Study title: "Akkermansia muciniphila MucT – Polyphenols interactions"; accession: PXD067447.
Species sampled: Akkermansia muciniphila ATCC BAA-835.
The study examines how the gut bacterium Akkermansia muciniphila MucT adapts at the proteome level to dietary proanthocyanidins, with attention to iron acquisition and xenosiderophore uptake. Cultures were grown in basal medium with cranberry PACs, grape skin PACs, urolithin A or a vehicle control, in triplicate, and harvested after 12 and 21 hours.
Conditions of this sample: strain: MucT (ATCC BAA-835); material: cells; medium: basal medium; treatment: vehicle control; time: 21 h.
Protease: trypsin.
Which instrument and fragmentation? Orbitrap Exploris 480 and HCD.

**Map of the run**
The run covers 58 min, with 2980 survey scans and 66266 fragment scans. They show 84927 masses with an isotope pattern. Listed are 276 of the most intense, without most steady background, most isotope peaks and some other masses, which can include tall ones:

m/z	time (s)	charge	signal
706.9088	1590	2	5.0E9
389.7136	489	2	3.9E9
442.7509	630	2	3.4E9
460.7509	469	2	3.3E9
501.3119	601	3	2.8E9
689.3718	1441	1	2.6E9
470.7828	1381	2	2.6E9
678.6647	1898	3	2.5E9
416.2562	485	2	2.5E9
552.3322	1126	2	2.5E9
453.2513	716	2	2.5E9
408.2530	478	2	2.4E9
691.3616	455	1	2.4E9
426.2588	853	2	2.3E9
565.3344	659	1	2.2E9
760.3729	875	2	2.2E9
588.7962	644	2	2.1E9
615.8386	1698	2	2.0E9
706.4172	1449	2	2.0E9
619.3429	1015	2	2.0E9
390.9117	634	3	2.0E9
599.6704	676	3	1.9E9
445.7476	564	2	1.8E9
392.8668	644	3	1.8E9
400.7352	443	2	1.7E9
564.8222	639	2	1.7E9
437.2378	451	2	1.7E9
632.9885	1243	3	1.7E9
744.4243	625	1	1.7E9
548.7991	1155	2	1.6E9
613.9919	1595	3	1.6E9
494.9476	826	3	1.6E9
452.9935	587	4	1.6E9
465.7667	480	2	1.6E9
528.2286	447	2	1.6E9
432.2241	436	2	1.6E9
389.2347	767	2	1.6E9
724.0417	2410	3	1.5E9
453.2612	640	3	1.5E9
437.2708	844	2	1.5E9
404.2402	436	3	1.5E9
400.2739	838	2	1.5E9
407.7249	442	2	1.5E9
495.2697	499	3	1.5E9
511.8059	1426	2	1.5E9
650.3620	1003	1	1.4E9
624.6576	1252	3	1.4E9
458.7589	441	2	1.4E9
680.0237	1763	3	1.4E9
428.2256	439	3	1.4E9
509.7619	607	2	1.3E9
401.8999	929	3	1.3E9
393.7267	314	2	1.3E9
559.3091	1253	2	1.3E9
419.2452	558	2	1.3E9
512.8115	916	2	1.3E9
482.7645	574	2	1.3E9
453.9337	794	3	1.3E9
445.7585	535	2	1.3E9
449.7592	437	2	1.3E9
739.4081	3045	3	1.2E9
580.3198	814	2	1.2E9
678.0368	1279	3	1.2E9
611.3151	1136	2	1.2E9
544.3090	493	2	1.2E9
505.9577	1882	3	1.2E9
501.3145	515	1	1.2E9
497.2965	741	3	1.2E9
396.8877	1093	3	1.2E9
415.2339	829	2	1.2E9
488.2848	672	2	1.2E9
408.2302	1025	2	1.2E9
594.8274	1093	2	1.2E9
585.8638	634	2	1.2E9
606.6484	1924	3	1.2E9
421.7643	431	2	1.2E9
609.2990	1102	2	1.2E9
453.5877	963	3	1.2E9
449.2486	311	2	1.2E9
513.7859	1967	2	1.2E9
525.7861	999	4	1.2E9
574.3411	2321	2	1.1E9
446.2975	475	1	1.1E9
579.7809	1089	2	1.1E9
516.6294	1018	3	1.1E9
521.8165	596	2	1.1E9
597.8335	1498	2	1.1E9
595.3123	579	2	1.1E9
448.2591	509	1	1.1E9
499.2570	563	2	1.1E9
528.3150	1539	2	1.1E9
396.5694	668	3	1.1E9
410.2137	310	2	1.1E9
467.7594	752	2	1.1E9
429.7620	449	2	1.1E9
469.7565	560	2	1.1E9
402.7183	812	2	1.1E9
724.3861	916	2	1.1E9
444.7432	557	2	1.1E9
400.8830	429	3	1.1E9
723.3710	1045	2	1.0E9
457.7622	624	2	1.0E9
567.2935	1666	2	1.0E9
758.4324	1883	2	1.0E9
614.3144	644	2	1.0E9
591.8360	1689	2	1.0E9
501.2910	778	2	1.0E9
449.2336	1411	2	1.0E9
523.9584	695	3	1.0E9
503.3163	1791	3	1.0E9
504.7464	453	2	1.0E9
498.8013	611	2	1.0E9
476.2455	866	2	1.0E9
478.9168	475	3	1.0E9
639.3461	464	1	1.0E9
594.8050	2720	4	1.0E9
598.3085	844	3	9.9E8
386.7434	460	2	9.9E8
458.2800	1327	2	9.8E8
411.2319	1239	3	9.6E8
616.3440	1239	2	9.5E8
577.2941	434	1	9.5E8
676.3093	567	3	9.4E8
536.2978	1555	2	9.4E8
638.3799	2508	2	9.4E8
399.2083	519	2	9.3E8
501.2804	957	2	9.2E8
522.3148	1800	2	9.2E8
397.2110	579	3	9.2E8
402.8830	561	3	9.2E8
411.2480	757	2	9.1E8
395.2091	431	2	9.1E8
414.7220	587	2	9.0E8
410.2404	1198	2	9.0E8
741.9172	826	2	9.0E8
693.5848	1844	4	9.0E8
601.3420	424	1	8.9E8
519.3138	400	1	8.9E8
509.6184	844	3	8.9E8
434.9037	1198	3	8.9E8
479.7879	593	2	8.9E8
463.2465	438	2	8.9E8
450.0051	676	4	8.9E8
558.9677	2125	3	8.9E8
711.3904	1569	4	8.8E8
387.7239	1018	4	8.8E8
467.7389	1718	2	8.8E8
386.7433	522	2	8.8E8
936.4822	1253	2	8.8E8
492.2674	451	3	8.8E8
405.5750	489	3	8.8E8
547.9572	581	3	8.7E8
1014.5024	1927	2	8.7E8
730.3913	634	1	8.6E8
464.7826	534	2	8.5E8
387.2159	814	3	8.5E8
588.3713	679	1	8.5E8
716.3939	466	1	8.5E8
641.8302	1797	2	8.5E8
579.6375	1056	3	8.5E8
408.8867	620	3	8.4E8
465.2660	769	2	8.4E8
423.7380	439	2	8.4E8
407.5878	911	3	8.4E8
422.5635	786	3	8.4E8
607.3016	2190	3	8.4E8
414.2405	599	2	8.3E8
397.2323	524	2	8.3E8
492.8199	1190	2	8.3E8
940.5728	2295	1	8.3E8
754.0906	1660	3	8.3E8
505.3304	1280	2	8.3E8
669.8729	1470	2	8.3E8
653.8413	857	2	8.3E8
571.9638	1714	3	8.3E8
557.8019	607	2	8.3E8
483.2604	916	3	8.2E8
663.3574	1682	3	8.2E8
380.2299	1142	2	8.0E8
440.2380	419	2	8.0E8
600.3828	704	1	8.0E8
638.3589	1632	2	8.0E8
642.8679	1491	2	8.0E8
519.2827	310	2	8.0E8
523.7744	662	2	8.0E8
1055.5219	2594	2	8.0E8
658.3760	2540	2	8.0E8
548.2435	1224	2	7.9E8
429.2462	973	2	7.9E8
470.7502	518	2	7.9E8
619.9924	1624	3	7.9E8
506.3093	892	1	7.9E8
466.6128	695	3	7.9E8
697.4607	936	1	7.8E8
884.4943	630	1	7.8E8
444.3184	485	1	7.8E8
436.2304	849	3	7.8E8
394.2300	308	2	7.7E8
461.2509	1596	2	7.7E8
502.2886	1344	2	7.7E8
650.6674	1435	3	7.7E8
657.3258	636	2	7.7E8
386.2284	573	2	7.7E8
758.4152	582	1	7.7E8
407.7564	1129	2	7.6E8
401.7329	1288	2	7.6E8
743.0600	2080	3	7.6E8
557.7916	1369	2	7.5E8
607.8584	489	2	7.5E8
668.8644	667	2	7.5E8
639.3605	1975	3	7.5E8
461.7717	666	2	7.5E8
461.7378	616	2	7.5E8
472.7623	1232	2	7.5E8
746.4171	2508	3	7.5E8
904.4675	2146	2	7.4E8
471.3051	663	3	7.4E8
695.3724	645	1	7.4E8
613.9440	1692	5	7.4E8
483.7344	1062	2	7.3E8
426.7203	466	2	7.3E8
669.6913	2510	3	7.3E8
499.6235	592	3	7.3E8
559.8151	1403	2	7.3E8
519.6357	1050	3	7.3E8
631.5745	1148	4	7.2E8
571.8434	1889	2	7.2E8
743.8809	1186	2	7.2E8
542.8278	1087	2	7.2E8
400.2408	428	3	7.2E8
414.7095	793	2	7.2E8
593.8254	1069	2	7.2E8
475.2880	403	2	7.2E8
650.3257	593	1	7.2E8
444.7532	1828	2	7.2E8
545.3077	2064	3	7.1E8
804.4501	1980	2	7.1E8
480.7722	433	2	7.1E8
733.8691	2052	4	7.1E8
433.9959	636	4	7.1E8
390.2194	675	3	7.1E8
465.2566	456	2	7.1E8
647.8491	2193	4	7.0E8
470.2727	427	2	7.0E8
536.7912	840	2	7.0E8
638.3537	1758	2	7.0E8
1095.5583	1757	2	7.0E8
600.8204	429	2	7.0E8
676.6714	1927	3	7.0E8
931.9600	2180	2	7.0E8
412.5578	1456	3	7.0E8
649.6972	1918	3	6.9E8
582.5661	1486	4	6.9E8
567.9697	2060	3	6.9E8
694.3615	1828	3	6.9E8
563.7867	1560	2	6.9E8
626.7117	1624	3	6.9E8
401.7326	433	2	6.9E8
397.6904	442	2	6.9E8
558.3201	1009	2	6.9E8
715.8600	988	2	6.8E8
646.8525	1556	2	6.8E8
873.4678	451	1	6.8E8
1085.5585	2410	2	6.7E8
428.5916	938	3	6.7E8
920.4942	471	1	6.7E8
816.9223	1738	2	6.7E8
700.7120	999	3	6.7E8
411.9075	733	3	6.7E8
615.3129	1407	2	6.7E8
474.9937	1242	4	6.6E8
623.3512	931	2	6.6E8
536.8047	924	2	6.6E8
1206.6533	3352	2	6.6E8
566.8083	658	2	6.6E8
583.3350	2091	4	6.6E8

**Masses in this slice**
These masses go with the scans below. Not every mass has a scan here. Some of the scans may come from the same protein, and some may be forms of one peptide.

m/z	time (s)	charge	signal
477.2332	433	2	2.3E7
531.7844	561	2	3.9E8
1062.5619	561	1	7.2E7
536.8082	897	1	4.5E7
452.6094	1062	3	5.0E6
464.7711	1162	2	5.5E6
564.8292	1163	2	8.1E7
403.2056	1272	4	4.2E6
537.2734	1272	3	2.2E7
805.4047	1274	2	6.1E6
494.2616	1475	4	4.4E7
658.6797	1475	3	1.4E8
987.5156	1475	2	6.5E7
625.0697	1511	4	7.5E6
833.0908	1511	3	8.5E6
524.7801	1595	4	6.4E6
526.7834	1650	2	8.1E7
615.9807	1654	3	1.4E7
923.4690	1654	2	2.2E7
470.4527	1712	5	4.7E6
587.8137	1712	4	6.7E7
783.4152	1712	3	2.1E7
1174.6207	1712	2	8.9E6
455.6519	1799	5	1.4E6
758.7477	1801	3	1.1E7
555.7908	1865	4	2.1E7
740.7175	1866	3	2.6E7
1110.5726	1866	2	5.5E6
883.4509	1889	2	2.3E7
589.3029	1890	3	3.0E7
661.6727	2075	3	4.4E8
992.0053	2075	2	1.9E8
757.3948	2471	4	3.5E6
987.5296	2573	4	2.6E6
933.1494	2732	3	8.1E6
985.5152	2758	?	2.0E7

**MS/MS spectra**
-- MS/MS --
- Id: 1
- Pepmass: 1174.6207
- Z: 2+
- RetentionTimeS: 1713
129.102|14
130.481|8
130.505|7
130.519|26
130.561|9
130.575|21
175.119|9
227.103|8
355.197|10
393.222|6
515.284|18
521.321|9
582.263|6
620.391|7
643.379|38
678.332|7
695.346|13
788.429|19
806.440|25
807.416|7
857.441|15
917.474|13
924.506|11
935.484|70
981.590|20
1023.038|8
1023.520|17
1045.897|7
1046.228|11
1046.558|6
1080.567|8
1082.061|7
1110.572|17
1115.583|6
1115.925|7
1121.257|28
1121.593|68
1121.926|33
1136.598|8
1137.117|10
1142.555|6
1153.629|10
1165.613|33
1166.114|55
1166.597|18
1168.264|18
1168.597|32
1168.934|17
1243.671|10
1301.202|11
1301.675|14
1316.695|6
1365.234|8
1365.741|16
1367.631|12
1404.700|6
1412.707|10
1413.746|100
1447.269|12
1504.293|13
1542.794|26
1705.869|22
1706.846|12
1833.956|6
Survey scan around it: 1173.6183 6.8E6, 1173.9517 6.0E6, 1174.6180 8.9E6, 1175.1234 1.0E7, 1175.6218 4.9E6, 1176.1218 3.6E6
Explained peaks:
175.119 → y1 +R
393.222 → y3 +FA
521.321 → y4 +K
620.391 → y5 +V
981.590 → y8 +YVV
1153.629 → y10 +GD
1316.695 → y11 +Y
1413.746 → y12 +P
1542.794 → y13 +E
1705.869 → y14 +Y
1833.956 → y15 +K
917.474 → y15²⁺
1082.061 → y18²⁺ +SLE
1110.572 → y19²⁺ +G
515.284 → b5
643.379 → b6 +K
806.440 → b7 +Y
935.484 → b8 +E
1367.631 → b12
1136.598 → y10-NH3
788.429 → b7-H2O
1165.613 → parent-H2O²⁺
1166.114 → parent-NH3²⁺
227.103 → int(EP)
Top candidate: KGSLEKYEPYGDYVVVKFAR
How sure: firm
Source protein: Carbamoyl phosphate synthase large chain (carB, B2UPH5)

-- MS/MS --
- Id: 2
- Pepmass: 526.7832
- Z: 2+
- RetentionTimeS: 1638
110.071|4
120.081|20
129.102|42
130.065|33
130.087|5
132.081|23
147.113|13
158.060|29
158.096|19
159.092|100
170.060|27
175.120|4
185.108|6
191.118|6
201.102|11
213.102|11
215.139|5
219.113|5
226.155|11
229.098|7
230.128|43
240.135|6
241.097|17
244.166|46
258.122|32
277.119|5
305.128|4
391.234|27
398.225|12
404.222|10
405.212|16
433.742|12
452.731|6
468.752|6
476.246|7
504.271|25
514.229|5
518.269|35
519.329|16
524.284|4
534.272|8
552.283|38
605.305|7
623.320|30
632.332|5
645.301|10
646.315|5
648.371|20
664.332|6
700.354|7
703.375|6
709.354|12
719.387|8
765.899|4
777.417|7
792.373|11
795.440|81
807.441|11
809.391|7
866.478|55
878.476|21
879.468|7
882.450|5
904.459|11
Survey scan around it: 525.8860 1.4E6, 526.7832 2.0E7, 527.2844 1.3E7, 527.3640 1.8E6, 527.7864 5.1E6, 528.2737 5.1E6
Explained peaks:
147.113 → y1 +K
244.166 → y2 +P
391.234 → y3 +F
519.329 → y4 +K
648.371 → y5 +E
795.440 → y6 +F
398.225 → y6²⁺
866.478 → y7 +A
433.742 → y7²⁺
258.122 → b2 +WA
809.391 → b6
129.102 → y1-H2O
130.087 → y1-NH3
226.155 → y2-H2O
645.301 → b5-NH3
792.373 → b6-NH3
230.128 → a2
518.269 → parent-NH3²⁺
191.118 → int(AF-CO)
219.113 → int(AF)
277.119 → int(FE)
405.212 → int(FEK)
552.283 → int(FEKF)
120.081 → imm. F
159.092 → imm. W
Top candidate: WAFEKFPK
How sure: firm
Source protein: Carbamoyl phosphate synthase large chain (carB, B2UPH5)
Likely co-fragmented peptide: SGKYDILVATDVAAR/3 at m/z 526.96, with y1 175.120, y6 632.332, b6 664.332, y7 703.375, b7 777.417

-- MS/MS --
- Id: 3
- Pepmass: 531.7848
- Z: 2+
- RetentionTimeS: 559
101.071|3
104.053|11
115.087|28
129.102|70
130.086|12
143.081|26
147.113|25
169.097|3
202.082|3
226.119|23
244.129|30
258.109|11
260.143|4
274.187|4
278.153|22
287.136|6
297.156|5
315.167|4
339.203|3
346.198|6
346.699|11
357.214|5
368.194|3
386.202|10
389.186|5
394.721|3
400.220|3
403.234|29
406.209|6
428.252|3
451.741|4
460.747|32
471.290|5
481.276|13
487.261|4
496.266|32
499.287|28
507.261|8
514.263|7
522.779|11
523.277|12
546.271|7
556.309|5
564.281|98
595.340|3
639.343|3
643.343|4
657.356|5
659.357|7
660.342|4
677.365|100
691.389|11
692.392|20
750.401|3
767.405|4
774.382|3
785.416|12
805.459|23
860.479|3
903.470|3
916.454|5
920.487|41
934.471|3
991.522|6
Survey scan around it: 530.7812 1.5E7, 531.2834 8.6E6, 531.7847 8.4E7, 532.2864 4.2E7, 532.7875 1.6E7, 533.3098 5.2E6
Explained peaks:
147.113 → y1 +K
278.153 → y2 +M
406.209 → y3 +Q
507.261 → y4 +T
564.281 → y5 +G
677.365 → y6 +L
805.459 → y7 +K
403.234 → y7²⁺
920.487 → y8 +D
460.747 → y8²⁺
991.522 → y9 +A
496.266 → y9²⁺
143.081 → b2 +AA
258.109 → b3 +D
386.202 → b4 +K
499.287 → b5 +L
556.309 → b6 +G
657.356 → b7 +T
785.416 → b8 +Q
916.454 → b9 +M
129.102 → y1-H2O
130.086 → y1-NH3
260.143 → y2-H2O
389.186 → y3-NH3
546.271 → y5-H2O
659.357 → y6-H2O
660.342 → y6-NH3
394.721 → y7-NH3²⁺
451.741 → y8-H2O²⁺
487.261 → y9-H2O²⁺
368.194 → b4-H2O
481.276 → b5-H2O
639.343 → b7-H2O
767.405 → b8-H2O
115.087 → a2
471.290 → a5
522.779 → parent-H2O²⁺
244.129 → int(DK)
287.136 → int(GTQ)
315.167 → int(ADK)
357.214 → int(DKL)
400.220 → int(LGTQ)
428.252 → int(ADKL)
101.071 → imm. Q
104.053 → imm. M
523.277 → parent-H2O²⁺ iso1
Top candidate: AADKLGTQMK
How sure: firm
Source protein: Carbamoyl phosphate synthase large chain (carB, B2UPH5)

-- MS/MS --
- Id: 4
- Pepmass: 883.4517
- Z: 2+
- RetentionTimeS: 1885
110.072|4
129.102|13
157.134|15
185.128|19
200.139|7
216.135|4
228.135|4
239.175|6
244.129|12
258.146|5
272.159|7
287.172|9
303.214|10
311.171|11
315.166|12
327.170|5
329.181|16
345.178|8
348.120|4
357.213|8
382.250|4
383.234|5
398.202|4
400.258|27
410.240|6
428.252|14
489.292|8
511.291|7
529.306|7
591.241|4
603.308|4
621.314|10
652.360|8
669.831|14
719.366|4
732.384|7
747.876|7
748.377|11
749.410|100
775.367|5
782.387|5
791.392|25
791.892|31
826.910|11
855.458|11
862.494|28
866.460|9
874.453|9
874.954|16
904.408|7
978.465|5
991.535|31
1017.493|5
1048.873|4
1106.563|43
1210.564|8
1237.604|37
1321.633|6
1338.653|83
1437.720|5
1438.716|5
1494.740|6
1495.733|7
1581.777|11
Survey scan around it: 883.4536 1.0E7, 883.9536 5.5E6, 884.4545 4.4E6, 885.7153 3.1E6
Explained peaks:
303.214 → y2 +RK
489.292 → y3 +W
652.360 → y4 +Y
749.410 → y5 +P
862.494 → y6 +L
991.535 → y7 +E
1106.563 → y8 +D
1237.604 → y9 +M
1338.653 → y10 +T
669.831 → y10²⁺
1437.720 → y11 +V
719.366 → y11²⁺
1494.740 → y12 +G
747.876 → y12²⁺
1581.777 → y13 +S
791.392 → y13²⁺
826.910 → y14²⁺ +A
185.128 → b2 +LA
272.159 → b3 +S
329.181 → b4 +G
428.252 → b5 +V
775.367 → b8 +TMD
904.408 → b9 +E
1017.493 → b10 +L
129.102 → y1-H2O
732.384 → y5-NH3
1321.633 → y10-NH3
782.387 → y13-H2O²⁺
311.171 → b4-H2O
410.240 → b5-H2O
511.291 → b6-H2O
157.134 → a2
400.258 → a5
874.453 → parent-H2O²⁺
244.129 → int(SGV)
258.146 → int(GVT)
315.166 → int(ASGV)
345.178 → int(SGVT)
348.120 → int(TMD)
603.308 → int(PYWR)
748.377 → y12²⁺ iso1
791.892 → y13²⁺ iso1
874.954 → parent-H2O²⁺ iso1
1438.716 → y11 iso1
1495.733 → y12 iso1
Top candidate: LASGVTMDELPYWRK
How sure: firm
Source protein: Carbamoyl phosphate synthase large chain (carB, B2UPH5)

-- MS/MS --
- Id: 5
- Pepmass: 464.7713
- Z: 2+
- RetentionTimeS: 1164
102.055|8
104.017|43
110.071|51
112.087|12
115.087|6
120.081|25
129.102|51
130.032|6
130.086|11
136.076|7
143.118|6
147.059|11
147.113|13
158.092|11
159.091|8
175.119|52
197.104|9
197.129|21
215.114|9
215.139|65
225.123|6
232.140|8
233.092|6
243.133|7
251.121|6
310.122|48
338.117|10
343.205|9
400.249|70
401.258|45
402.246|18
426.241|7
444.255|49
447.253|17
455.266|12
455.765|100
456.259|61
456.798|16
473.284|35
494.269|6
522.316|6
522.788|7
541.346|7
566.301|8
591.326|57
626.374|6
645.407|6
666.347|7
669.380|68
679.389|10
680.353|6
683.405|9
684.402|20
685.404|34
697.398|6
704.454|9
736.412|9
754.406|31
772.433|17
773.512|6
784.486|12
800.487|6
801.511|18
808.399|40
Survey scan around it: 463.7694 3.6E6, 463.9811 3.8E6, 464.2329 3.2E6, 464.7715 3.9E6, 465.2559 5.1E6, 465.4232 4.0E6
Explained peaks:
175.119 → y1 +R
232.140 → y2 +G
402.246 → y4 +GL
473.284 → y5 +A
400.249 → y8²⁺ +IGR
243.133 → b2 +EI
456.259 → b4 +GR
697.398 → b7 +AGL
158.092 → y1-NH3
215.114 → y2-NH3
669.380 → y7-NH3
225.123 → b2-H2O
566.301 → b6-H2O
679.389 → b7-H2O
736.412 → b8-H2O
102.055 → a1
215.139 → a2
455.765 → parent-H2O²⁺
112.087 → imm. R-NH3
Top candidate: EIGRAGLGR
How sure: firm
Source protein: Carbamoyl phosphate synthase large chain (carB, B2UPH5)

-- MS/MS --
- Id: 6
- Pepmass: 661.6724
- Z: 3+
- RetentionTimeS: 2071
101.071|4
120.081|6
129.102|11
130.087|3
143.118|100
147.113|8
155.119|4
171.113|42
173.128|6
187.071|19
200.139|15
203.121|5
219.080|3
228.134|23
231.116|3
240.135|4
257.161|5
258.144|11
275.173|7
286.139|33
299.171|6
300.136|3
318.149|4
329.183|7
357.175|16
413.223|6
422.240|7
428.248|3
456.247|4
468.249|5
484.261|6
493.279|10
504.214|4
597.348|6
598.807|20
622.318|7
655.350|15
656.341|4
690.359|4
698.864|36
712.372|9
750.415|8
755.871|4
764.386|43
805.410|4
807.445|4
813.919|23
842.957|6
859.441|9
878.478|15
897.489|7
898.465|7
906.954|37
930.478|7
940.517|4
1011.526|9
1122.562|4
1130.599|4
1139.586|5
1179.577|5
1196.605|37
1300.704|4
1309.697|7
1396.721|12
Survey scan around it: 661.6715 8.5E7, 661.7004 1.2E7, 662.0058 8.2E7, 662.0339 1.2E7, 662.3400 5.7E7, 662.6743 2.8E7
Explained peaks:
147.113 → y1 +K
275.173 → y2 +Q
422.240 → y3 +F
493.279 → y4 +A
622.318 → y5 +E
750.415 → y6 +K
897.489 → y7 +F
1011.526 → y8 +N
1139.586 → y9 +Q
1196.605 → y10 +G
598.807 → y10²⁺
1309.697 → y11 +I
655.350 → y11²⁺
1396.721 → y12 +S
698.864 → y12²⁺
764.386 → y13²⁺ +M
813.919 → y14²⁺ +V
906.954 → y16²⁺ +GE
171.113 → b2 +AV
228.134 → b3 +G
357.175 → b4 +E
456.247 → b5 +V
129.102 → y1-H2O
130.087 → y1-NH3
257.161 → y2-H2O
258.144 → y2-NH3
1122.562 → y9-NH3
1179.577 → y10-NH3
690.359 → y12-NH3²⁺
755.871 → y13-NH3²⁺
805.410 → y14-NH3²⁺
143.118 → a2
200.139 → a3
329.183 → a4
428.248 → a5
187.071 → int(GE)
203.121 → int(VM-CO)
219.080 → int(MS)
231.116 → int(VM)
286.139 → int(VGE)
300.136 → int(VMS-H2O)
318.149 → int(VMS)
101.071 → imm. Q
120.081 → imm. F
Top candidate: AVGEVMSIGQNFKEAFQK
How sure: firm
Source protein: Carbamoyl phosphate synthase large chain (carB, B2UPH5)
Likely co-fragmented peptide: NLAAGQKGLSIAFDLATHR/3 at m/z 661.70, with b3 299.171, y3 413.223, y4 484.261, y5 597.348, y6 712.372, y7 859.441, y8 930.478, b10 940.517, y10 1130.599, y12 1300.704

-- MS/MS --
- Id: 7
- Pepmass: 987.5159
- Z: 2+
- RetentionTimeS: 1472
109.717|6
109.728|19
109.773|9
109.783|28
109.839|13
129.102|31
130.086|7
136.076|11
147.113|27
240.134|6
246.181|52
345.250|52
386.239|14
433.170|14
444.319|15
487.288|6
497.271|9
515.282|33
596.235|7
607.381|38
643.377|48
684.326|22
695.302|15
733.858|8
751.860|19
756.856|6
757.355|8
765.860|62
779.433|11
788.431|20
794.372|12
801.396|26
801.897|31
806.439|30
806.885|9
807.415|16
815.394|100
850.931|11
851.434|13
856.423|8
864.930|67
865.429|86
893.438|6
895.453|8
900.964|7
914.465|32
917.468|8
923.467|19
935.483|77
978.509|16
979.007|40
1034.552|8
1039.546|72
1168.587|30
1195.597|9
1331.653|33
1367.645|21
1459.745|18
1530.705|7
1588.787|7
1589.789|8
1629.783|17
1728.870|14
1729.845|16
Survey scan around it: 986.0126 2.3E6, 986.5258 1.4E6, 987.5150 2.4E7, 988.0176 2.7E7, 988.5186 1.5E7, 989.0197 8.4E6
Against scan 1, this peptide measures about 374.21 Da lighter. Shared peaks include that scan's b5, b6, b7, b8 and b12. Moved by the same mass: that scan's y4 to 147.113 (y1 here), y5 to 246.181 (y2 here), y8 to 607.381 (y5 here), y10 to 779.433 (y7 here), y12 to 1039.546 (y9 here).
Explained peaks:
147.113 → y1 +K
246.181 → y2 +V
345.250 → y3 +V
444.319 → y4 +V
607.381 → y5 +Y
779.433 → y7 +GD
1039.546 → y9 +PY
1168.587 → y10 +E
1331.653 → y11 +Y
1459.745 → y12 +K
1588.787 → y13 +E
851.434 → y14²⁺ +L
923.467 → y16²⁺ +GS
386.239 → b4
515.282 → b5 +E
643.377 → b6 +K
806.439 → b7 +Y
935.483 → b8 +E
1195.597 → b10 +PY
1367.645 → b12 +GD
684.326 → b12²⁺
1530.705 → b13 +Y
765.860 → b13²⁺
1629.783 → b14 +V
815.394 → b14²⁺
864.930 → b15²⁺ +V
914.465 → b16²⁺ +V
129.102 → y1-H2O
130.086 → y1-NH3
497.271 → b5-H2O
788.431 → b7-H2O
917.468 → b8-H2O
756.856 → b13-H2O²⁺
806.885 → b14-NH3²⁺
487.288 → a5
978.509 → parent-H2O²⁺
979.007 → parent-NH3²⁺
433.170 → int(PYGD)
596.235 → int(PYGDY)
695.302 → int(PYGDYV)
136.076 → imm. Y
757.355 → b13-H2O²⁺ iso1
865.429 → b15²⁺ iso1
1589.789 → y13 iso1
Top candidate: KGSLEKYEPYGDYVVVK
How sure: firm
Source protein: Carbamoyl phosphate synthase large chain (carB, B2UPH5)

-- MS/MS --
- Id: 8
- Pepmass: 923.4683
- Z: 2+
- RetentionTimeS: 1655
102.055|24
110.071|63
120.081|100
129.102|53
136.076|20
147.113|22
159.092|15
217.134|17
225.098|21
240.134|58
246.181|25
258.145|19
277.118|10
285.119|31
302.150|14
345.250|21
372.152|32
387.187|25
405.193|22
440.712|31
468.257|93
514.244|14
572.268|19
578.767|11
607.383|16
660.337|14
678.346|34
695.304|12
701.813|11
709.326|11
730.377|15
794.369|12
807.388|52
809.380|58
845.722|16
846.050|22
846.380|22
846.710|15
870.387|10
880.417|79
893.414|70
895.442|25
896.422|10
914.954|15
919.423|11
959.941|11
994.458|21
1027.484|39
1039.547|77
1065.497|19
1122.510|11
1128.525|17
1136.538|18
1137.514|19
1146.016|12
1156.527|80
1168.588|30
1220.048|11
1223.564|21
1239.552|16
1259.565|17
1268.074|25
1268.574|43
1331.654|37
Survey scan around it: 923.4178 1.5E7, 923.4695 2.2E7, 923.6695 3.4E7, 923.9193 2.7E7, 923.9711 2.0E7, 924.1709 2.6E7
Compared with scan 7, the neutral mass is about 128.10 Da lighter. Shared peaks include scan 7's y1, y2, y3, y5, y9, y10 and y11. Shifted by that mass: scan 7's b4 to 258.145 (b3 here), b5 to 387.187 (b4 here), b7 to 678.346 (b6 here), b8 to 807.388 (b7 here), b12 to 1239.552 (b11 here).
Explained peaks:
147.113 → y1 +K
246.181 → y2 +V
345.250 → y3 +V
607.383 → y5 +YV
1039.547 → y9
1168.588 → y10 +E
1331.654 → y11 +Y
730.377 → y12²⁺ +K
258.145 → b3 +GSL
387.187 → b4 +E
678.346 → b6 +KY
807.388 → b7 +E
1239.552 → b11
701.813 → b12²⁺ +Y
129.102 → y1-H2O
240.134 → b3-H2O
660.337 → b6-H2O
914.954 → parent-NH3²⁺
695.304 → int(PYGDYV)
102.055 → imm. E
136.076 → imm. Y
Top candidate: GSLEKYEPYGDYVVVK
How sure: firm
Source protein: Carbamoyl phosphate synthase large chain (carB, B2UPH5)
Likely co-fragmented peptide: RPVDPEDAFEPFGWEKNNDSHSAATPSHSISHE/4 at m/z 923.42, with y2 285.119, y3 372.152, b4 468.257, y5 572.268, y6 709.326, b7 809.380, b8 880.417, y8 893.414, y9 994.458, b9 1027.484, y10 1065.497, y11 1136.538, b10 1156.527, y12 1223.564

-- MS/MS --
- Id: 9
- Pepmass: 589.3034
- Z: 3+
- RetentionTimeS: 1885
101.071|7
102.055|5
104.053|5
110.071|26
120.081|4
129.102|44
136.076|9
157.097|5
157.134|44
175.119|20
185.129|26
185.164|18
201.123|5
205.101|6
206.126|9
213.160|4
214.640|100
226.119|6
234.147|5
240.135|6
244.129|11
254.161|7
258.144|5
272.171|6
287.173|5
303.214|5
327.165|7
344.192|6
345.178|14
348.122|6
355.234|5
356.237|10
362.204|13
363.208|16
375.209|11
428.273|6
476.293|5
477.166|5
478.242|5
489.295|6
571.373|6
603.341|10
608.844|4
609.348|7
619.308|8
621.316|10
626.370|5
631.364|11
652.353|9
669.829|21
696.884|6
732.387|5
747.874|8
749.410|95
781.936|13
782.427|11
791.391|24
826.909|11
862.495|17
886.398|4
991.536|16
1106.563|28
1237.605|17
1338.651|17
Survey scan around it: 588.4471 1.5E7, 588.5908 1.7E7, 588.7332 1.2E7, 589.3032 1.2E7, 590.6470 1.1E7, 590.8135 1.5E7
Same neutral mass as scan 4, at another charge and at about the same time. Shared peaks include scan 4's y7, y8, y9, y10, y10²⁺, y12²⁺, y13²⁺ and y14²⁺.
Explained peaks:
303.214 → y2 +RK
489.295 → y3 +W
652.353 → y4 +Y
749.410 → y5 +P
375.209 → y5²⁺
862.495 → y6 +L
991.536 → y7 +E
1106.563 → y8 +D
1237.605 → y9 +M
619.308 → y9²⁺
1338.651 → y10 +T
669.829 → y10²⁺
747.874 → y12²⁺ +GV
791.391 → y13²⁺ +S
826.909 → y14²⁺ +A
185.129 → b2 +LA
129.102 → y1-H2O
732.387 → y5-NH3
886.398 → b9-H2O
157.134 → a2
157.097 → int(GV)
201.123 → int(VT)
226.119 → int(SGV-H2O)
240.135 → int(GVT-H2O)
244.129 → int(SGV)
258.144 → int(GVT)
345.178 → int(SGVT)
348.122 → int(TMD)
477.166 → int(TMDE)
102.055 → imm. E
104.053 → imm. M
136.076 → imm. Y
Top candidate: LASGVTMDELPYWRK
How sure: firm
Source protein: Carbamoyl phosphate synthase large chain (carB, B2UPH5)

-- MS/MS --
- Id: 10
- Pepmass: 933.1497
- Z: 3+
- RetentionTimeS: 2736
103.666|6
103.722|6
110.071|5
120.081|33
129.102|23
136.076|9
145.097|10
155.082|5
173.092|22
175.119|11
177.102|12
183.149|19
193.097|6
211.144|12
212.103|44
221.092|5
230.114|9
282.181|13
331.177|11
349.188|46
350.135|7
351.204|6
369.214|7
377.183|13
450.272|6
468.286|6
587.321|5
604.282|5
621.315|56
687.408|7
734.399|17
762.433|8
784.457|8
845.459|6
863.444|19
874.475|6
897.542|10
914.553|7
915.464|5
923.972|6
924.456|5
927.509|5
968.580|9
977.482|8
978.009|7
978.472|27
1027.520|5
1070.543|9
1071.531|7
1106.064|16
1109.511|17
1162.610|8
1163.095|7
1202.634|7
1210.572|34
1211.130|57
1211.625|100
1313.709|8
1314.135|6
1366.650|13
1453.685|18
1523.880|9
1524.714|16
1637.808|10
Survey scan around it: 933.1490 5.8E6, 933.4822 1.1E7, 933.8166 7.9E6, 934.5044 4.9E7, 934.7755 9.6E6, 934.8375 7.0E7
Explained peaks:
175.119 → y1 +R
621.315 → y4 +PYW
734.399 → y5 +L
863.444 → y6 +E
978.472 → y7 +D
1109.511 → y8 +M
1366.650 → y11 +GVT
1453.685 → y12 +S
1524.714 → y13 +A
1637.808 → y14 +L
1070.543 → y19²⁺
1106.064 → y20²⁺ +A
1162.610 → y21²⁺ +I
1211.130 → y22²⁺ +P
173.092 → b2 +AT
230.114 → b3 +G
377.183 → b4 +F
587.321 → b6 +PI
155.082 → b2-H2O
212.103 → b3-H2O
145.097 → a2
349.188 → a4
183.149 → int(PI-CO)
211.144 → int(PI)
282.181 → int(PIA)
369.214 → int(PIAS)
468.286 → int(PIASV)
120.081 → imm. F
136.076 → imm. Y
1211.625 → y22²⁺ iso1
Top candidate: ATGFPIASVSTKLASGVTMDELPYWR
How sure: firm
Source protein: Carbamoyl phosphate synthase large chain (carB, B2UPH5)

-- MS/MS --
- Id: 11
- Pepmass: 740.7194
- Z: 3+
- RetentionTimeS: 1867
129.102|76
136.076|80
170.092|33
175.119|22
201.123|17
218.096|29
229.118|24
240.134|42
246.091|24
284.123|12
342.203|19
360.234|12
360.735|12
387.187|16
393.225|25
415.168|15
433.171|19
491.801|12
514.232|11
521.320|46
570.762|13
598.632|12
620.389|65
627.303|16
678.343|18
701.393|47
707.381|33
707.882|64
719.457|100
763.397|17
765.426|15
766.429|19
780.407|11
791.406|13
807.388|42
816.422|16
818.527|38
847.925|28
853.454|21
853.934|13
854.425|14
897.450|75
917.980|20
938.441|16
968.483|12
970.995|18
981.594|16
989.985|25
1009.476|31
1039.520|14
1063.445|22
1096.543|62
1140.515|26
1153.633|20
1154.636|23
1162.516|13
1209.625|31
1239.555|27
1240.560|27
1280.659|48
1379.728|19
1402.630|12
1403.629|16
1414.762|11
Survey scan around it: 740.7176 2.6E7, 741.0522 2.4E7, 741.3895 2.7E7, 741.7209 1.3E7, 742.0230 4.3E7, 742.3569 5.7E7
Compared with scan 1, the neutral mass is about 128.09 Da lighter. Shared peaks include that scan's y1, y3, y4, y5, y8 and y10. Shifted by that mass: that scan's b5 to 387.187 (b4 here), b7 to 678.343 (b6 here), b8 to 807.388 (b7 here), b12 to 1239.555 (b11 here).
Explained peaks:
175.119 → y1 +R
393.225 → y3 +FA
521.320 → y4 +K
620.389 → y5 +V
719.457 → y6 +V
360.234 → y6²⁺
818.527 → y7 +V
981.594 → y8 +Y
1153.633 → y10 +GD
707.381 → y12²⁺ +PY
387.187 → b4
678.343 → b6 +KY
807.388 → b7 +E
1239.555 → b11
1402.630 → b12 +Y
763.397 → y13-NH3²⁺
240.134 → b3-H2O
433.171 → int(PYGD)
136.076 → imm. Y
1154.636 → y10 iso1
1240.560 → b11 iso1
1403.629 → b12 iso1
Top candidate: GSLEKYEPYGDYVVVKFAR
How sure: firm
Source protein: Carbamoyl phosphate synthase large chain (carB, B2UPH5)
Likely co-fragmented peptide: DLLMAEYDKMPR/2 at m/z 741.36, with b2 229.118, b3 342.203, y7 938.441, y8 1009.476, y9 1140.515

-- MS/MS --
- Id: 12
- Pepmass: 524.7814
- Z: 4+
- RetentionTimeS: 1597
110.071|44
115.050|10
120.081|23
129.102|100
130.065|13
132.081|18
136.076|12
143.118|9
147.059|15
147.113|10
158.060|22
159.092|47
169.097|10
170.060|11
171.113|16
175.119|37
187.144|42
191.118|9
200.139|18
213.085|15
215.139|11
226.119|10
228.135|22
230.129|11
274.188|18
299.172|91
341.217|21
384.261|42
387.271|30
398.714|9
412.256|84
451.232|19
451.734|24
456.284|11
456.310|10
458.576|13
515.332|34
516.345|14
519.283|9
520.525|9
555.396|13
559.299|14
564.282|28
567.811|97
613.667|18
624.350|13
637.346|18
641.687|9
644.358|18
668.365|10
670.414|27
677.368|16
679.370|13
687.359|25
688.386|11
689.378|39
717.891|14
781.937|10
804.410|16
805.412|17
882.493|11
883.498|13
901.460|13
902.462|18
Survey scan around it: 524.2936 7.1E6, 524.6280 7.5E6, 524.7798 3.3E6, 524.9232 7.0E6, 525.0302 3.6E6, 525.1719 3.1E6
Relative to scan 3, this peptide measures about 1033.54 Da heavier. Shared peaks include scan 3's y1, y5 and y6.
Explained peaks:
147.113 → y1 +K
564.282 → y5
677.368 → y6 +L
644.358 → y12²⁺
717.891 → y13²⁺ +F
781.937 → y14²⁺ +K
613.667 → y16³⁺ +FE
637.346 → y17³⁺ +A
129.102 → y1-H2O
901.460 → b16-NH3²⁺
230.129 → a2
520.525 → parent-NH3⁴⁺
120.081 → imm. F
159.092 → imm. W
Top candidate: WAFEKFPKAADKLGTQMK
How sure: good
Source protein: Carbamoyl phosphate synthase large chain (carB, B2UPH5)

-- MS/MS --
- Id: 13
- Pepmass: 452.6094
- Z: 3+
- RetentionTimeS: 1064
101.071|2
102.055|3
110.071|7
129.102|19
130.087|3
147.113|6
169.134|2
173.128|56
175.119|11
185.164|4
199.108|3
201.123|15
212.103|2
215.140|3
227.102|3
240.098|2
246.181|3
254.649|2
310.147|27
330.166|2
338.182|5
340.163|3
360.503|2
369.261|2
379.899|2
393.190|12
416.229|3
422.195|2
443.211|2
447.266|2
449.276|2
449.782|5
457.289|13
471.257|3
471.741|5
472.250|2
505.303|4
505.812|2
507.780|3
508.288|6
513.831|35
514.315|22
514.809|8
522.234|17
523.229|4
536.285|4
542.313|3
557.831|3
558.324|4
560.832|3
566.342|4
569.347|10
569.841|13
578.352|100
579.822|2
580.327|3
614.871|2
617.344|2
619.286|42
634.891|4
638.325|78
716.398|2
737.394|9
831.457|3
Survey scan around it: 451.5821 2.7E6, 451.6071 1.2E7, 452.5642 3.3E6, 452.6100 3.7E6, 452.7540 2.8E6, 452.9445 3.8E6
Explained peaks:
147.113 → y1 +K
246.181 → y2 +V
457.289 → y9²⁺
513.831 → y10²⁺ +I
578.352 → y11²⁺ +E
634.891 → y12²⁺ +L
201.123 → b2 +SL
330.166 → b3 +E
129.102 → y1-H2O
130.087 → y1-NH3
569.347 → y11-H2O²⁺
569.841 → y11-NH3²⁺
173.128 → a2
102.055 → imm. E
Top candidate: SLEIGRAGLGRVK
How sure: firm
Source protein: Carbamoyl phosphate synthase large chain (carB, B2UPH5)

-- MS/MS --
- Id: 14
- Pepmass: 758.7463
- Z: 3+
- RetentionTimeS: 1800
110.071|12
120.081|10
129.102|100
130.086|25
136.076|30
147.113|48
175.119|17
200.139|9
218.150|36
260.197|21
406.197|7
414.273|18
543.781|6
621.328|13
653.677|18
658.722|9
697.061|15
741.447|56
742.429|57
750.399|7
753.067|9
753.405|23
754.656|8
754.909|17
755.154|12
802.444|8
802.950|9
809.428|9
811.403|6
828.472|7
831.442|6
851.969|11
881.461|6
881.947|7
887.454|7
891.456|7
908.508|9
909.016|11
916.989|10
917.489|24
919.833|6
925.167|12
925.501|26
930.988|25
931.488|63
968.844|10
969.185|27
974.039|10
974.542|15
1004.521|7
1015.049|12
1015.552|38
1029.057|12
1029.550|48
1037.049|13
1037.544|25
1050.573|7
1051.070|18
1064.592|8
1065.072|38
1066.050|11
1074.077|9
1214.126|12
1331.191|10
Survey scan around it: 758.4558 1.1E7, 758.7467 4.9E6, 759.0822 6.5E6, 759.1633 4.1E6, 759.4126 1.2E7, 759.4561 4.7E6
Explained peaks:
147.113 → y1 +K
218.150 → y2 +A
414.273 → y4 +PV
909.016 → y16²⁺
831.442 → b7
881.461 → b15²⁺
930.988 → b16²⁺ +V
1029.057 → b18²⁺ +PV
129.102 → y1-H2O
130.086 → y1-NH3
200.139 → y2-H2O
753.067 → parent-NH3³⁺
120.081 → imm. F
753.405 → parent-NH3³⁺ iso1
Top candidate: GEDRIIFKETMDRIGVPVAK
How sure: good
Source protein: Carbamoyl phosphate synthase large chain (carB, B2UPH5)

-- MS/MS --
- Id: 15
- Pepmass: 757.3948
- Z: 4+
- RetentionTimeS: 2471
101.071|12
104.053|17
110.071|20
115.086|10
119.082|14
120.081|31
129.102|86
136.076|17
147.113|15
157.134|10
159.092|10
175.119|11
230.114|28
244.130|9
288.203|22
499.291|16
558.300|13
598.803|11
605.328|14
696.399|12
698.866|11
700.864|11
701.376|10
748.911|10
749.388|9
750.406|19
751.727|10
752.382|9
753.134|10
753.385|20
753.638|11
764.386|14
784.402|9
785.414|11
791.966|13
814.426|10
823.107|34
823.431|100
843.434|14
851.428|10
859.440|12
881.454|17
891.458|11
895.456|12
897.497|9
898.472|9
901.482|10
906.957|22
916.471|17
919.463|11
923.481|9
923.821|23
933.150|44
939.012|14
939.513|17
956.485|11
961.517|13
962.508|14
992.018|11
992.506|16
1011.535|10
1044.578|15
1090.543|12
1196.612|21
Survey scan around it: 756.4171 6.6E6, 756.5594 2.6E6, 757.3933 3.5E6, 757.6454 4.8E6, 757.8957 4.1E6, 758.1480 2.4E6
Against scan 6, this peptide measures about 1043.55 Da heavier. Recurring here: scan 6's y6, y7, y8, y10, y10²⁺, y12²⁺, y13²⁺ and y16²⁺.
Explained peaks:
147.113 → y1 +K
750.406 → y6
897.497 → y7 +F
1011.535 → y8 +N
1196.612 → y10 +GQ
598.803 → y10²⁺
698.866 → y12²⁺ +SI
764.386 → y13²⁺ +M
906.957 → y16²⁺ +GEV
956.485 → y17²⁺ +V
992.018 → y18²⁺ +A
843.434 → y23³⁺
923.821 → y25³⁺ +KL
499.291 → b5
785.414 → b8 +GTQ
916.471 → b9 +M
558.300 → b11²⁺ +KA
700.864 → b14²⁺ +VGE
859.440 → b17²⁺ +VMS
129.102 → y1-H2O
115.086 → a2
230.114 → a3
753.134 → parent-NH3⁴⁺
101.071 → imm. Q
104.053 → imm. M
120.081 → imm. F
753.385 → parent-NH3⁴⁺ iso1
753.638 → parent-NH3⁴⁺ iso2
Top candidate: AADKLGTQMKAVGEVMSIGQNFKEAFQK
How sure: firm
Source protein: Carbamoyl phosphate synthase large chain (carB, B2UPH5)

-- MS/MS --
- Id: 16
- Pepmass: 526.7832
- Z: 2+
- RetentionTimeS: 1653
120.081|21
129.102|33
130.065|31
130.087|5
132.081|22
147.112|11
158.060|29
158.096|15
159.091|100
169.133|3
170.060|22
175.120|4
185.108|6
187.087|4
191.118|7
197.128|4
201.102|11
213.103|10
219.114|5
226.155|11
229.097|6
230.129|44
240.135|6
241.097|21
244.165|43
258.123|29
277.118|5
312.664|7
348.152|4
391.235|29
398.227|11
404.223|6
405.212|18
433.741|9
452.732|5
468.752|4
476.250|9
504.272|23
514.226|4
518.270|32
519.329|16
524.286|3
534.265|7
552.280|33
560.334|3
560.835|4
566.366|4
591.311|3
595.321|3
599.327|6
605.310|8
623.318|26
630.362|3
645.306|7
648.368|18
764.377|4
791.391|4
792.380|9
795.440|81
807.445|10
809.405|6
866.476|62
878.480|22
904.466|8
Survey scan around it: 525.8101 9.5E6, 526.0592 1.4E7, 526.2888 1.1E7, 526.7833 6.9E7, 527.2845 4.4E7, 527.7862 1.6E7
Same precursor as scan 2 and at about the same time. Shared peaks include that scan's y2, y3, y4, y5, y6, y6²⁺, y7 and y7²⁺.
Explained peaks:
147.112 → y1 +K
244.165 → y2 +P
391.235 → y3 +F
519.329 → y4 +K
648.368 → y5 +E
795.440 → y6 +F
398.227 → y6²⁺
866.476 → y7 +A
433.741 → y7²⁺
258.123 → b2 +WA
809.405 → b6
129.102 → y1-H2O
130.087 → y1-NH3
226.155 → y2-H2O
630.362 → y5-H2O
645.306 → b5-NH3
791.391 → b6-H2O
792.380 → b6-NH3
230.129 → a2
518.270 → parent-NH3²⁺
191.118 → int(AF-CO)
219.114 → int(AF)
277.118 → int(FE)
348.152 → int(AFE)
405.212 → int(FEK)
476.250 → int(AFEK)
552.280 → int(FEKF)
120.081 → imm. F
159.091 → imm. W
Top candidate: WAFEKFPK
How sure: firm
Source protein: Carbamoyl phosphate synthase large chain (carB, B2UPH5)

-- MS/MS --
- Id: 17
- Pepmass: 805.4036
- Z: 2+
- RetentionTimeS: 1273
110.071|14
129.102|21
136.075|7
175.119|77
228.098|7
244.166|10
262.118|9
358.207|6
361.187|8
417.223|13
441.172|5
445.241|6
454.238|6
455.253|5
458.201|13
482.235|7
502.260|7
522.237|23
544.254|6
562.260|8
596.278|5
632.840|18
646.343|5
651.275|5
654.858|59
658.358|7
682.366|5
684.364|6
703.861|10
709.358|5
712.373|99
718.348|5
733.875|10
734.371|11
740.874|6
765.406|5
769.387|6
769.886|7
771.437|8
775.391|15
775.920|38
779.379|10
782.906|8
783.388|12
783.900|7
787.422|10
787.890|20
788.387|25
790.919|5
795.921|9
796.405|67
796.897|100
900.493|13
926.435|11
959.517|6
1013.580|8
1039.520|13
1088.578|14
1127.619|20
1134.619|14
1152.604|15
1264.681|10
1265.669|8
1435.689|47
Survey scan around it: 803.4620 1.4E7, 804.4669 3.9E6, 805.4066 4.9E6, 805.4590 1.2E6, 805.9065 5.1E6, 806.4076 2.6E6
Explained peaks:
175.119 → y1 +R
522.237 → y4 +TMD
651.275 → y5 +E
779.379 → y6 +K
926.435 → y7 +F
1039.520 → y8 +I
1152.604 → y9 +I
654.858 → y10²⁺ +R
712.373 → y11²⁺ +D
458.201 → b4
684.364 → b6 +II
959.517 → b8 +FK
1088.578 → b9 +E
1435.689 → b12 +TMD
718.348 → b12²⁺
1134.619 → y9-H2O
646.343 → y10-NH3²⁺
703.861 → y11-NH3²⁺
441.172 → b4-NH3
796.405 → parent-H2O²⁺
796.897 → parent-NH3²⁺
Top candidate: GEDRIIFKETMDR
How sure: firm
Source protein: Carbamoyl phosphate synthase large chain (carB, B2UPH5)

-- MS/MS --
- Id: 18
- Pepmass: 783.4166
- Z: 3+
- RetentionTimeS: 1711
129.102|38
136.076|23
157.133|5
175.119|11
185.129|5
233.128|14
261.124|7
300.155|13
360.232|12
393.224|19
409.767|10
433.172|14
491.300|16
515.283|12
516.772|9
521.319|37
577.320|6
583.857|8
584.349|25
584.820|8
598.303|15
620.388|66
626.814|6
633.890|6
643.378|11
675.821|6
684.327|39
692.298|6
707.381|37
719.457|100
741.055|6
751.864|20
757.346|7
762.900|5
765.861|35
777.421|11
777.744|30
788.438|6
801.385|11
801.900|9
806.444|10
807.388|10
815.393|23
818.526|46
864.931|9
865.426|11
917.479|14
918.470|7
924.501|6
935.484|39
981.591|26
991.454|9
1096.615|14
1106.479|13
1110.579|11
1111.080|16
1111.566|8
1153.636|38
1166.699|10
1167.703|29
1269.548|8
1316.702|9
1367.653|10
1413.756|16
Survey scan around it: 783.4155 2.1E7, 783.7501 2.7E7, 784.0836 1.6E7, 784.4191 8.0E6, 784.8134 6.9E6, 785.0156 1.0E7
The same neutral mass as scan 1, in a different charge state and at about the same time. The peaks in common include that scan's y4, y5, y8, y10, y11, y12, y15²⁺ and y19²⁺.
Explained peaks:
175.119 → y1 +R
393.224 → y3 +FA
521.319 → y4 +K
620.388 → y5 +V
719.457 → y6 +V
360.232 → y6²⁺
818.526 → y7 +V
409.767 → y7²⁺
981.591 → y8 +Y
491.300 → y8²⁺
1096.615 → y9 +D
1153.636 → y10 +G
577.320 → y10²⁺
1316.702 → y11 +Y
1413.756 → y12 +P
707.381 → y12²⁺
917.479 → y15²⁺ +KYE
1110.579 → y19²⁺
515.283 → b5
643.378 → b6 +K
806.444 → b7 +Y
935.484 → b8 +E
516.772 → b9²⁺ +P
598.303 → b10²⁺ +Y
626.814 → b11²⁺ +G
1367.653 → b12 +D
684.327 → b12²⁺
765.861 → b13²⁺ +Y
815.393 → b14²⁺ +V
864.931 → b15²⁺ +V
762.900 → y13-H2O²⁺
788.438 → b7-H2O
675.821 → b12-NH3²⁺
757.346 → b13-NH3²⁺
777.744 → parent-NH3³⁺
233.128 → int(PY-CO)
261.124 → int(PY)
433.172 → int(PYGD)
136.076 → imm. Y
865.426 → b15²⁺ iso1
1111.080 → y19²⁺ iso1
Top candidate: KGSLEKYEPYGDYVVVKFAR
How sure: firm
Source protein: Carbamoyl phosphate synthase large chain (carB, B2UPH5)

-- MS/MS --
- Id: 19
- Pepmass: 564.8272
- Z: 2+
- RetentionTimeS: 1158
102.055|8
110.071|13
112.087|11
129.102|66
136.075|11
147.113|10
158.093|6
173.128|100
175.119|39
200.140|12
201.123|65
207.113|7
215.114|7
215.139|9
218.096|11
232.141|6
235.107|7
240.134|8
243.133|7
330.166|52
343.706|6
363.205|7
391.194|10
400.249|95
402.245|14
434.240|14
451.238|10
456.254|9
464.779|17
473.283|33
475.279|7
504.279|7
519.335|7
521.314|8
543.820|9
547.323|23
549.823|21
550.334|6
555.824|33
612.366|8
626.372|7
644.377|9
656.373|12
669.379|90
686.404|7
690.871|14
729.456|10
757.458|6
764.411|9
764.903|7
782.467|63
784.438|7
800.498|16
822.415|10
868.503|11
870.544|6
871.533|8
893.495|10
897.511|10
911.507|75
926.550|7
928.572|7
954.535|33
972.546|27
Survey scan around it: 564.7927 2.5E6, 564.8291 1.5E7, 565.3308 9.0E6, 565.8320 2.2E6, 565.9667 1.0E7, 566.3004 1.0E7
Relative to scan 5, the neutral mass is about 200.11 Da heavier. The two peak together, so the shorter may have broken off the longer in the ion source. The peaks in common include scan 5's y1, y2, y4, y5 and y8²⁺. Shifted by that mass: scan 5's b4 to 656.373 (b6 here), b7 to 897.511 (b9 here).
Explained peaks:
175.119 → y1 +R
232.141 → y2 +G
402.245 → y4 +GL
473.283 → y5 +A
686.404 → y7 +GR
343.706 → y7²⁺
400.249 → y8²⁺ +I
521.314 → y10²⁺ +LE
201.123 → b2 +SL
330.166 → b3 +E
656.373 → b6 +IGR
784.438 → b8 +AG
897.511 → b9 +L
954.535 → b10 +G
158.093 → y1-NH3
215.114 → y2-NH3
456.254 → y5-NH3
669.379 → y7-NH3
782.467 → y8-NH3
911.507 → y9-NH3
173.128 → a2
555.824 → parent-H2O²⁺
215.139 → int(LE-CO)
243.133 → int(LE)
102.055 → imm. E
112.087 → imm. R-NH3
Top candidate: SLEIGRAGLGR
How sure: firm
Source protein: Carbamoyl phosphate synthase large chain (carB, B2UPH5)

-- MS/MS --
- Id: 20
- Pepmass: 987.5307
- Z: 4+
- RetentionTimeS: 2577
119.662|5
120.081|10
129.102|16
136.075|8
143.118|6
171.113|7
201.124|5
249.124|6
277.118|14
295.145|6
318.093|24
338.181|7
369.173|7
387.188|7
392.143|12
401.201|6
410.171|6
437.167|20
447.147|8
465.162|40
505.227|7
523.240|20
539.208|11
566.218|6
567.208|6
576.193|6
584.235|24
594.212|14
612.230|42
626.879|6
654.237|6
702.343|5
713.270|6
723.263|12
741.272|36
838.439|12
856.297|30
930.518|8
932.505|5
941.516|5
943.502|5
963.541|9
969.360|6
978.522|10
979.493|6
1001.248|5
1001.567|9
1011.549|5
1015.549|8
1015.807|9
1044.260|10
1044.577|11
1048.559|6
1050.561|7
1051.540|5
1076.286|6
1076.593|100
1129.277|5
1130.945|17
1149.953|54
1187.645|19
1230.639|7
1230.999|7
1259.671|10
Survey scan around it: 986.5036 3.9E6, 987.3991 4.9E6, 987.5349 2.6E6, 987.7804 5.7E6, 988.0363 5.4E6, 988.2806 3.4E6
Explained peaks:
1050.561 → y20²⁺
1076.593 → y30³⁺
1130.945 → y31³⁺ +Y
1149.953 → y32³⁺ +G
1187.645 → y33³⁺ +L
1230.639 → y34³⁺ +E
1259.671 → y35³⁺ +S
171.113 → b2 +VA
387.188 → b4 +SE
1015.549 → b10
369.173 → b4-H2O
702.343 → b7-H2O
1051.540 → b21-H2O²⁺
143.118 → a2
401.201 → int(ASEL)
136.075 → imm. Y
Top candidate: VASELGYPVVLRPAYTMGGTGGGIVYNVEELRQVVPR
How sure: tentative
Source protein: Carbamoyl phosphate synthase large chain (carB, B2UPH5), if the peptide is right

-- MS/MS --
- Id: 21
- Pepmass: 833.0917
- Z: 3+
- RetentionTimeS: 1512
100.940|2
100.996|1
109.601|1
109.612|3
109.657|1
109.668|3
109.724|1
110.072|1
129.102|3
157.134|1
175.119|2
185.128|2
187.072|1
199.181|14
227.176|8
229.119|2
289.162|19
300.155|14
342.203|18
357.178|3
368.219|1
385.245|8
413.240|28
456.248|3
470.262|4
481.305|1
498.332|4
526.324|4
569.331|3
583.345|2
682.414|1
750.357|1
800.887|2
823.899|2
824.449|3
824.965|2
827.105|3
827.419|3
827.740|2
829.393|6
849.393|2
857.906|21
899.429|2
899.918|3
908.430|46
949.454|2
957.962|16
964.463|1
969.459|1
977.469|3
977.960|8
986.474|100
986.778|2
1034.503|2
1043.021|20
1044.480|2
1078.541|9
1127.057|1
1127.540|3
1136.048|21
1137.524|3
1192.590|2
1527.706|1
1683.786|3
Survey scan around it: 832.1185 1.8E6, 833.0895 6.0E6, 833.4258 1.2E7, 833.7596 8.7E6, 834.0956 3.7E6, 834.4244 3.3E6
Explained peaks:
175.119 → y1 +R
289.162 → y2 +N
750.357 → y12²⁺
800.887 → y13²⁺ +T
829.393 → y14²⁺ +G
857.906 → y15²⁺ +G
908.430 → y16²⁺ +T
957.962 → y17²⁺ +V
986.474 → y18²⁺ +G
1043.021 → y19²⁺ +I
1078.541 → y20²⁺ +A
1136.048 → y21²⁺ +D
1192.590 → y22²⁺ +L
227.176 → b2 +IL
342.203 → b3 +D
413.240 → b4 +A
526.324 → b5 +I
583.345 → b6 +G
682.414 → b7 +V
849.393 → y15-NH3²⁺
899.429 → y16-H2O²⁺
899.918 → y16-NH3²⁺
949.454 → y17-NH3²⁺
977.469 → y18-H2O²⁺
977.960 → y18-NH3²⁺
1034.503 → y19-NH3²⁺
1127.540 → y21-NH3²⁺
199.181 → a2
385.245 → a4
498.332 → a5
827.419 → parent-NH3³⁺
157.134 → int(AI-CO)
185.128 → int(AI)
187.072 → int(DA)
229.119 → int(LD)
300.155 → int(LDA)
357.178 → int(DAIG)
110.072 → imm. H
Top candidate: ILDAIGVTGGTNVQFAHNREDNR
How sure: firm
Source protein: Carbamoyl phosphate synthase large chain (carB, B2UPH5)

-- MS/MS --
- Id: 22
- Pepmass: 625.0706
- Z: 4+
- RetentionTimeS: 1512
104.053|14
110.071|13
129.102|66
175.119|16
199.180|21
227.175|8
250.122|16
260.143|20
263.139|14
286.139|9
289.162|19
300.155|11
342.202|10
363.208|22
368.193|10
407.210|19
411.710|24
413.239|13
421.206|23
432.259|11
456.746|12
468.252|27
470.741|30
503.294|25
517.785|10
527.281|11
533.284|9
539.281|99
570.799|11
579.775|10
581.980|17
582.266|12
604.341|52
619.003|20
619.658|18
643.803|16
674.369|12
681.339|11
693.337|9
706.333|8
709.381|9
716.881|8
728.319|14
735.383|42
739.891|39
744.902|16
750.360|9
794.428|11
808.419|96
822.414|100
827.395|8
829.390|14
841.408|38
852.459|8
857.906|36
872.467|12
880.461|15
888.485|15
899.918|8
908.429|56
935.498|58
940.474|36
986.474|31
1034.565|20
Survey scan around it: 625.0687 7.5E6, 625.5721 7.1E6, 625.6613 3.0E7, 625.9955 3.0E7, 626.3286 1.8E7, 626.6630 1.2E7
The same neutral mass as scan 21, at another charge and at about the same time. Recurring here: scan 21's b4, y1, y2, y12²⁺, y14²⁺, y15²⁺, y16²⁺ and y18²⁺.
Explained peaks:
175.119 → y1 +R
289.162 → y2 +N
579.775 → y9²⁺
643.803 → y10²⁺ +Q
693.337 → y11²⁺ +V
750.360 → y12²⁺ +N
829.390 → y14²⁺ +GT
857.906 → y15²⁺ +G
908.429 → y16²⁺ +T
986.474 → y18²⁺ +GV
227.175 → b2 +IL
342.202 → b3 +D
413.239 → b4 +A
899.918 → y16-NH3²⁺
199.180 → a2
110.071 → imm. H
Top candidate: ILDAIGVTGGTNVQFAHNREDNR
How sure: firm
Source protein: Carbamoyl phosphate synthase large chain (carB, B2UPH5)
Likely co-fragmented peptide: MKHMEAIVLSMTAKER/3 at m/z 625.66, with b2 260.143, y3 432.259, y4 503.294, y5 604.341, b6 728.319, y6 735.383, y7 822.414, b7 841.408, y8 935.498, b8 940.474, y9 1034.565

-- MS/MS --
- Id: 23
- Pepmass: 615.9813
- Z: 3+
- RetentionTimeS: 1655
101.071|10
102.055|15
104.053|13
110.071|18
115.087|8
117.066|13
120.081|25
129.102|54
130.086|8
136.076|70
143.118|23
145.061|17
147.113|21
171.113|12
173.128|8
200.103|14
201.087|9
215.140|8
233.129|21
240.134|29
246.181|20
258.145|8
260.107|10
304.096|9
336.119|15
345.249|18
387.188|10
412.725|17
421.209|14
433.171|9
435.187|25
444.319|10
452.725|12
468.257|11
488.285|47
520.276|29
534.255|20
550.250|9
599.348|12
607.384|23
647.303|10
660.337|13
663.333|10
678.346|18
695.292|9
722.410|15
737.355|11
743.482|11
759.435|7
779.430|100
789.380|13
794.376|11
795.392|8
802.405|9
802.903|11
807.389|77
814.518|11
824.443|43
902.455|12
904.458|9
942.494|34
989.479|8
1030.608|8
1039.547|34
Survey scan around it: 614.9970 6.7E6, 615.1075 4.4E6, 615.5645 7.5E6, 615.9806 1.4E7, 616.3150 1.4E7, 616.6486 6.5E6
The same neutral mass as scan 8, in a different charge state and at about the same time. Recurring here: that scan's b4, b6, b7, y1, y2, y3, y5 and y9.
Explained peaks:
147.113 → y1 +K
246.181 → y2 +V
345.249 → y3 +V
173.128 → y3²⁺
444.319 → y4 +V
607.384 → y5 +Y
722.410 → y6 +D
779.430 → y7 +G
942.494 → y8 +Y
1039.547 → y9 +P
520.276 → y9²⁺
145.061 → b2 +GS
258.145 → b3 +L
387.188 → b4 +E
678.346 → b6 +KY
807.389 → b7 +E
452.725 → b8²⁺ +P
534.255 → b9²⁺ +Y
129.102 → y1-H2O
130.086 → y1-NH3
240.134 → b3-H2O
660.337 → b6-H2O
789.380 → b7-H2O
117.066 → a2
336.119 → int(YGD)
421.209 → int(EKY)
433.171 → int(PYGD)
435.187 → int(GDYV)
550.250 → int(EKYE)
102.055 → imm. E
136.076 → imm. Y
Top candidate: GSLEKYEPYGDYVVVK
How sure: firm
Source protein: Carbamoyl phosphate synthase large chain (carB, B2UPH5)

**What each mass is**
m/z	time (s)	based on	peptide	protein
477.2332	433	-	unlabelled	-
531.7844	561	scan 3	AADKLGTQMK	carB
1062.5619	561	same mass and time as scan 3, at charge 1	AADKLGTQMK	carB
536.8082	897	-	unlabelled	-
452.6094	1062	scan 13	SLEIGRAGLGRVK	carB
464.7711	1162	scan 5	EIGRAGLGR	carB
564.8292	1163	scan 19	SLEIGRAGLGR	carB
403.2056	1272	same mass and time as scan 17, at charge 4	GEDRIIFKETMDR	carB
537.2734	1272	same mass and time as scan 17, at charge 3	GEDRIIFKETMDR	carB
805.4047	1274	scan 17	GEDRIIFKETMDR	carB
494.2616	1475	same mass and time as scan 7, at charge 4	KGSLEKYEPYGDYVVVK	carB
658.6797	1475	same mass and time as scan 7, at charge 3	KGSLEKYEPYGDYVVVK	carB
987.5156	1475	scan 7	KGSLEKYEPYGDYVVVK	carB
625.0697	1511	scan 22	ILDAIGVTGGTNVQFAHNREDNR	carB
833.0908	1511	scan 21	ILDAIGVTGGTNVQFAHNREDNR	carB
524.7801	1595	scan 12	WAFEKFPKAADKLGTQMK	carB
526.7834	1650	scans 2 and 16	WAFEKFPK	carB
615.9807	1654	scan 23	GSLEKYEPYGDYVVVK	carB
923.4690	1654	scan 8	GSLEKYEPYGDYVVVK	carB
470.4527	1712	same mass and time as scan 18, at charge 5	KGSLEKYEPYGDYVVVKFAR	carB
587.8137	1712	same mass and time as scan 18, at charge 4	KGSLEKYEPYGDYVVVKFAR	carB
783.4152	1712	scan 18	KGSLEKYEPYGDYVVVKFAR	carB
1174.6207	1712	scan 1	KGSLEKYEPYGDYVVVKFAR	carB
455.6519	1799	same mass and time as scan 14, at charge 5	GEDRIIFKETMDRIGVPVAK	carB
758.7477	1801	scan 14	GEDRIIFKETMDRIGVPVAK	carB
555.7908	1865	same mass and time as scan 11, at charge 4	GSLEKYEPYGDYVVVKFAR	carB
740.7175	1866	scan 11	GSLEKYEPYGDYVVVKFAR	carB
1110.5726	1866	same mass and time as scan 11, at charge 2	GSLEKYEPYGDYVVVKFAR	carB
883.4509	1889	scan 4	LASGVTMDELPYWRK	carB
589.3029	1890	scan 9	LASGVTMDELPYWRK	carB
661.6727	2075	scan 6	AVGEVMSIGQNFKEAFQK	carB
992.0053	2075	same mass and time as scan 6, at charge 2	AVGEVMSIGQNFKEAFQK	carB
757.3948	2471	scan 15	AADKLGTQMKAVGEVMSIGQNFKEAFQK	carB
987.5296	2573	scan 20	VASELGYPVVLRPAYTMGGTGGGIVYNVEELRQVVPR (uncertain)	carB, if the peptide is right
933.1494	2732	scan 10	ATGFPIASVSTKLASGVTMDELPYWR	carB
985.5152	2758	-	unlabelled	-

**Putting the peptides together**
- Scans 1, 2, 3, 4, 5, 6, 7, 8, 9, 10, 11, 12, 13, 14, 15, 16, 17, 18, 19, 21, 22 and 23: 17 peptides of Carbamoyl phosphate synthase large chain (carB, B2UPH5). These scans cover residues 126-145, 271-293, 313-394 and 398-410 of its 1064 residues. Scan 20 may belong here too.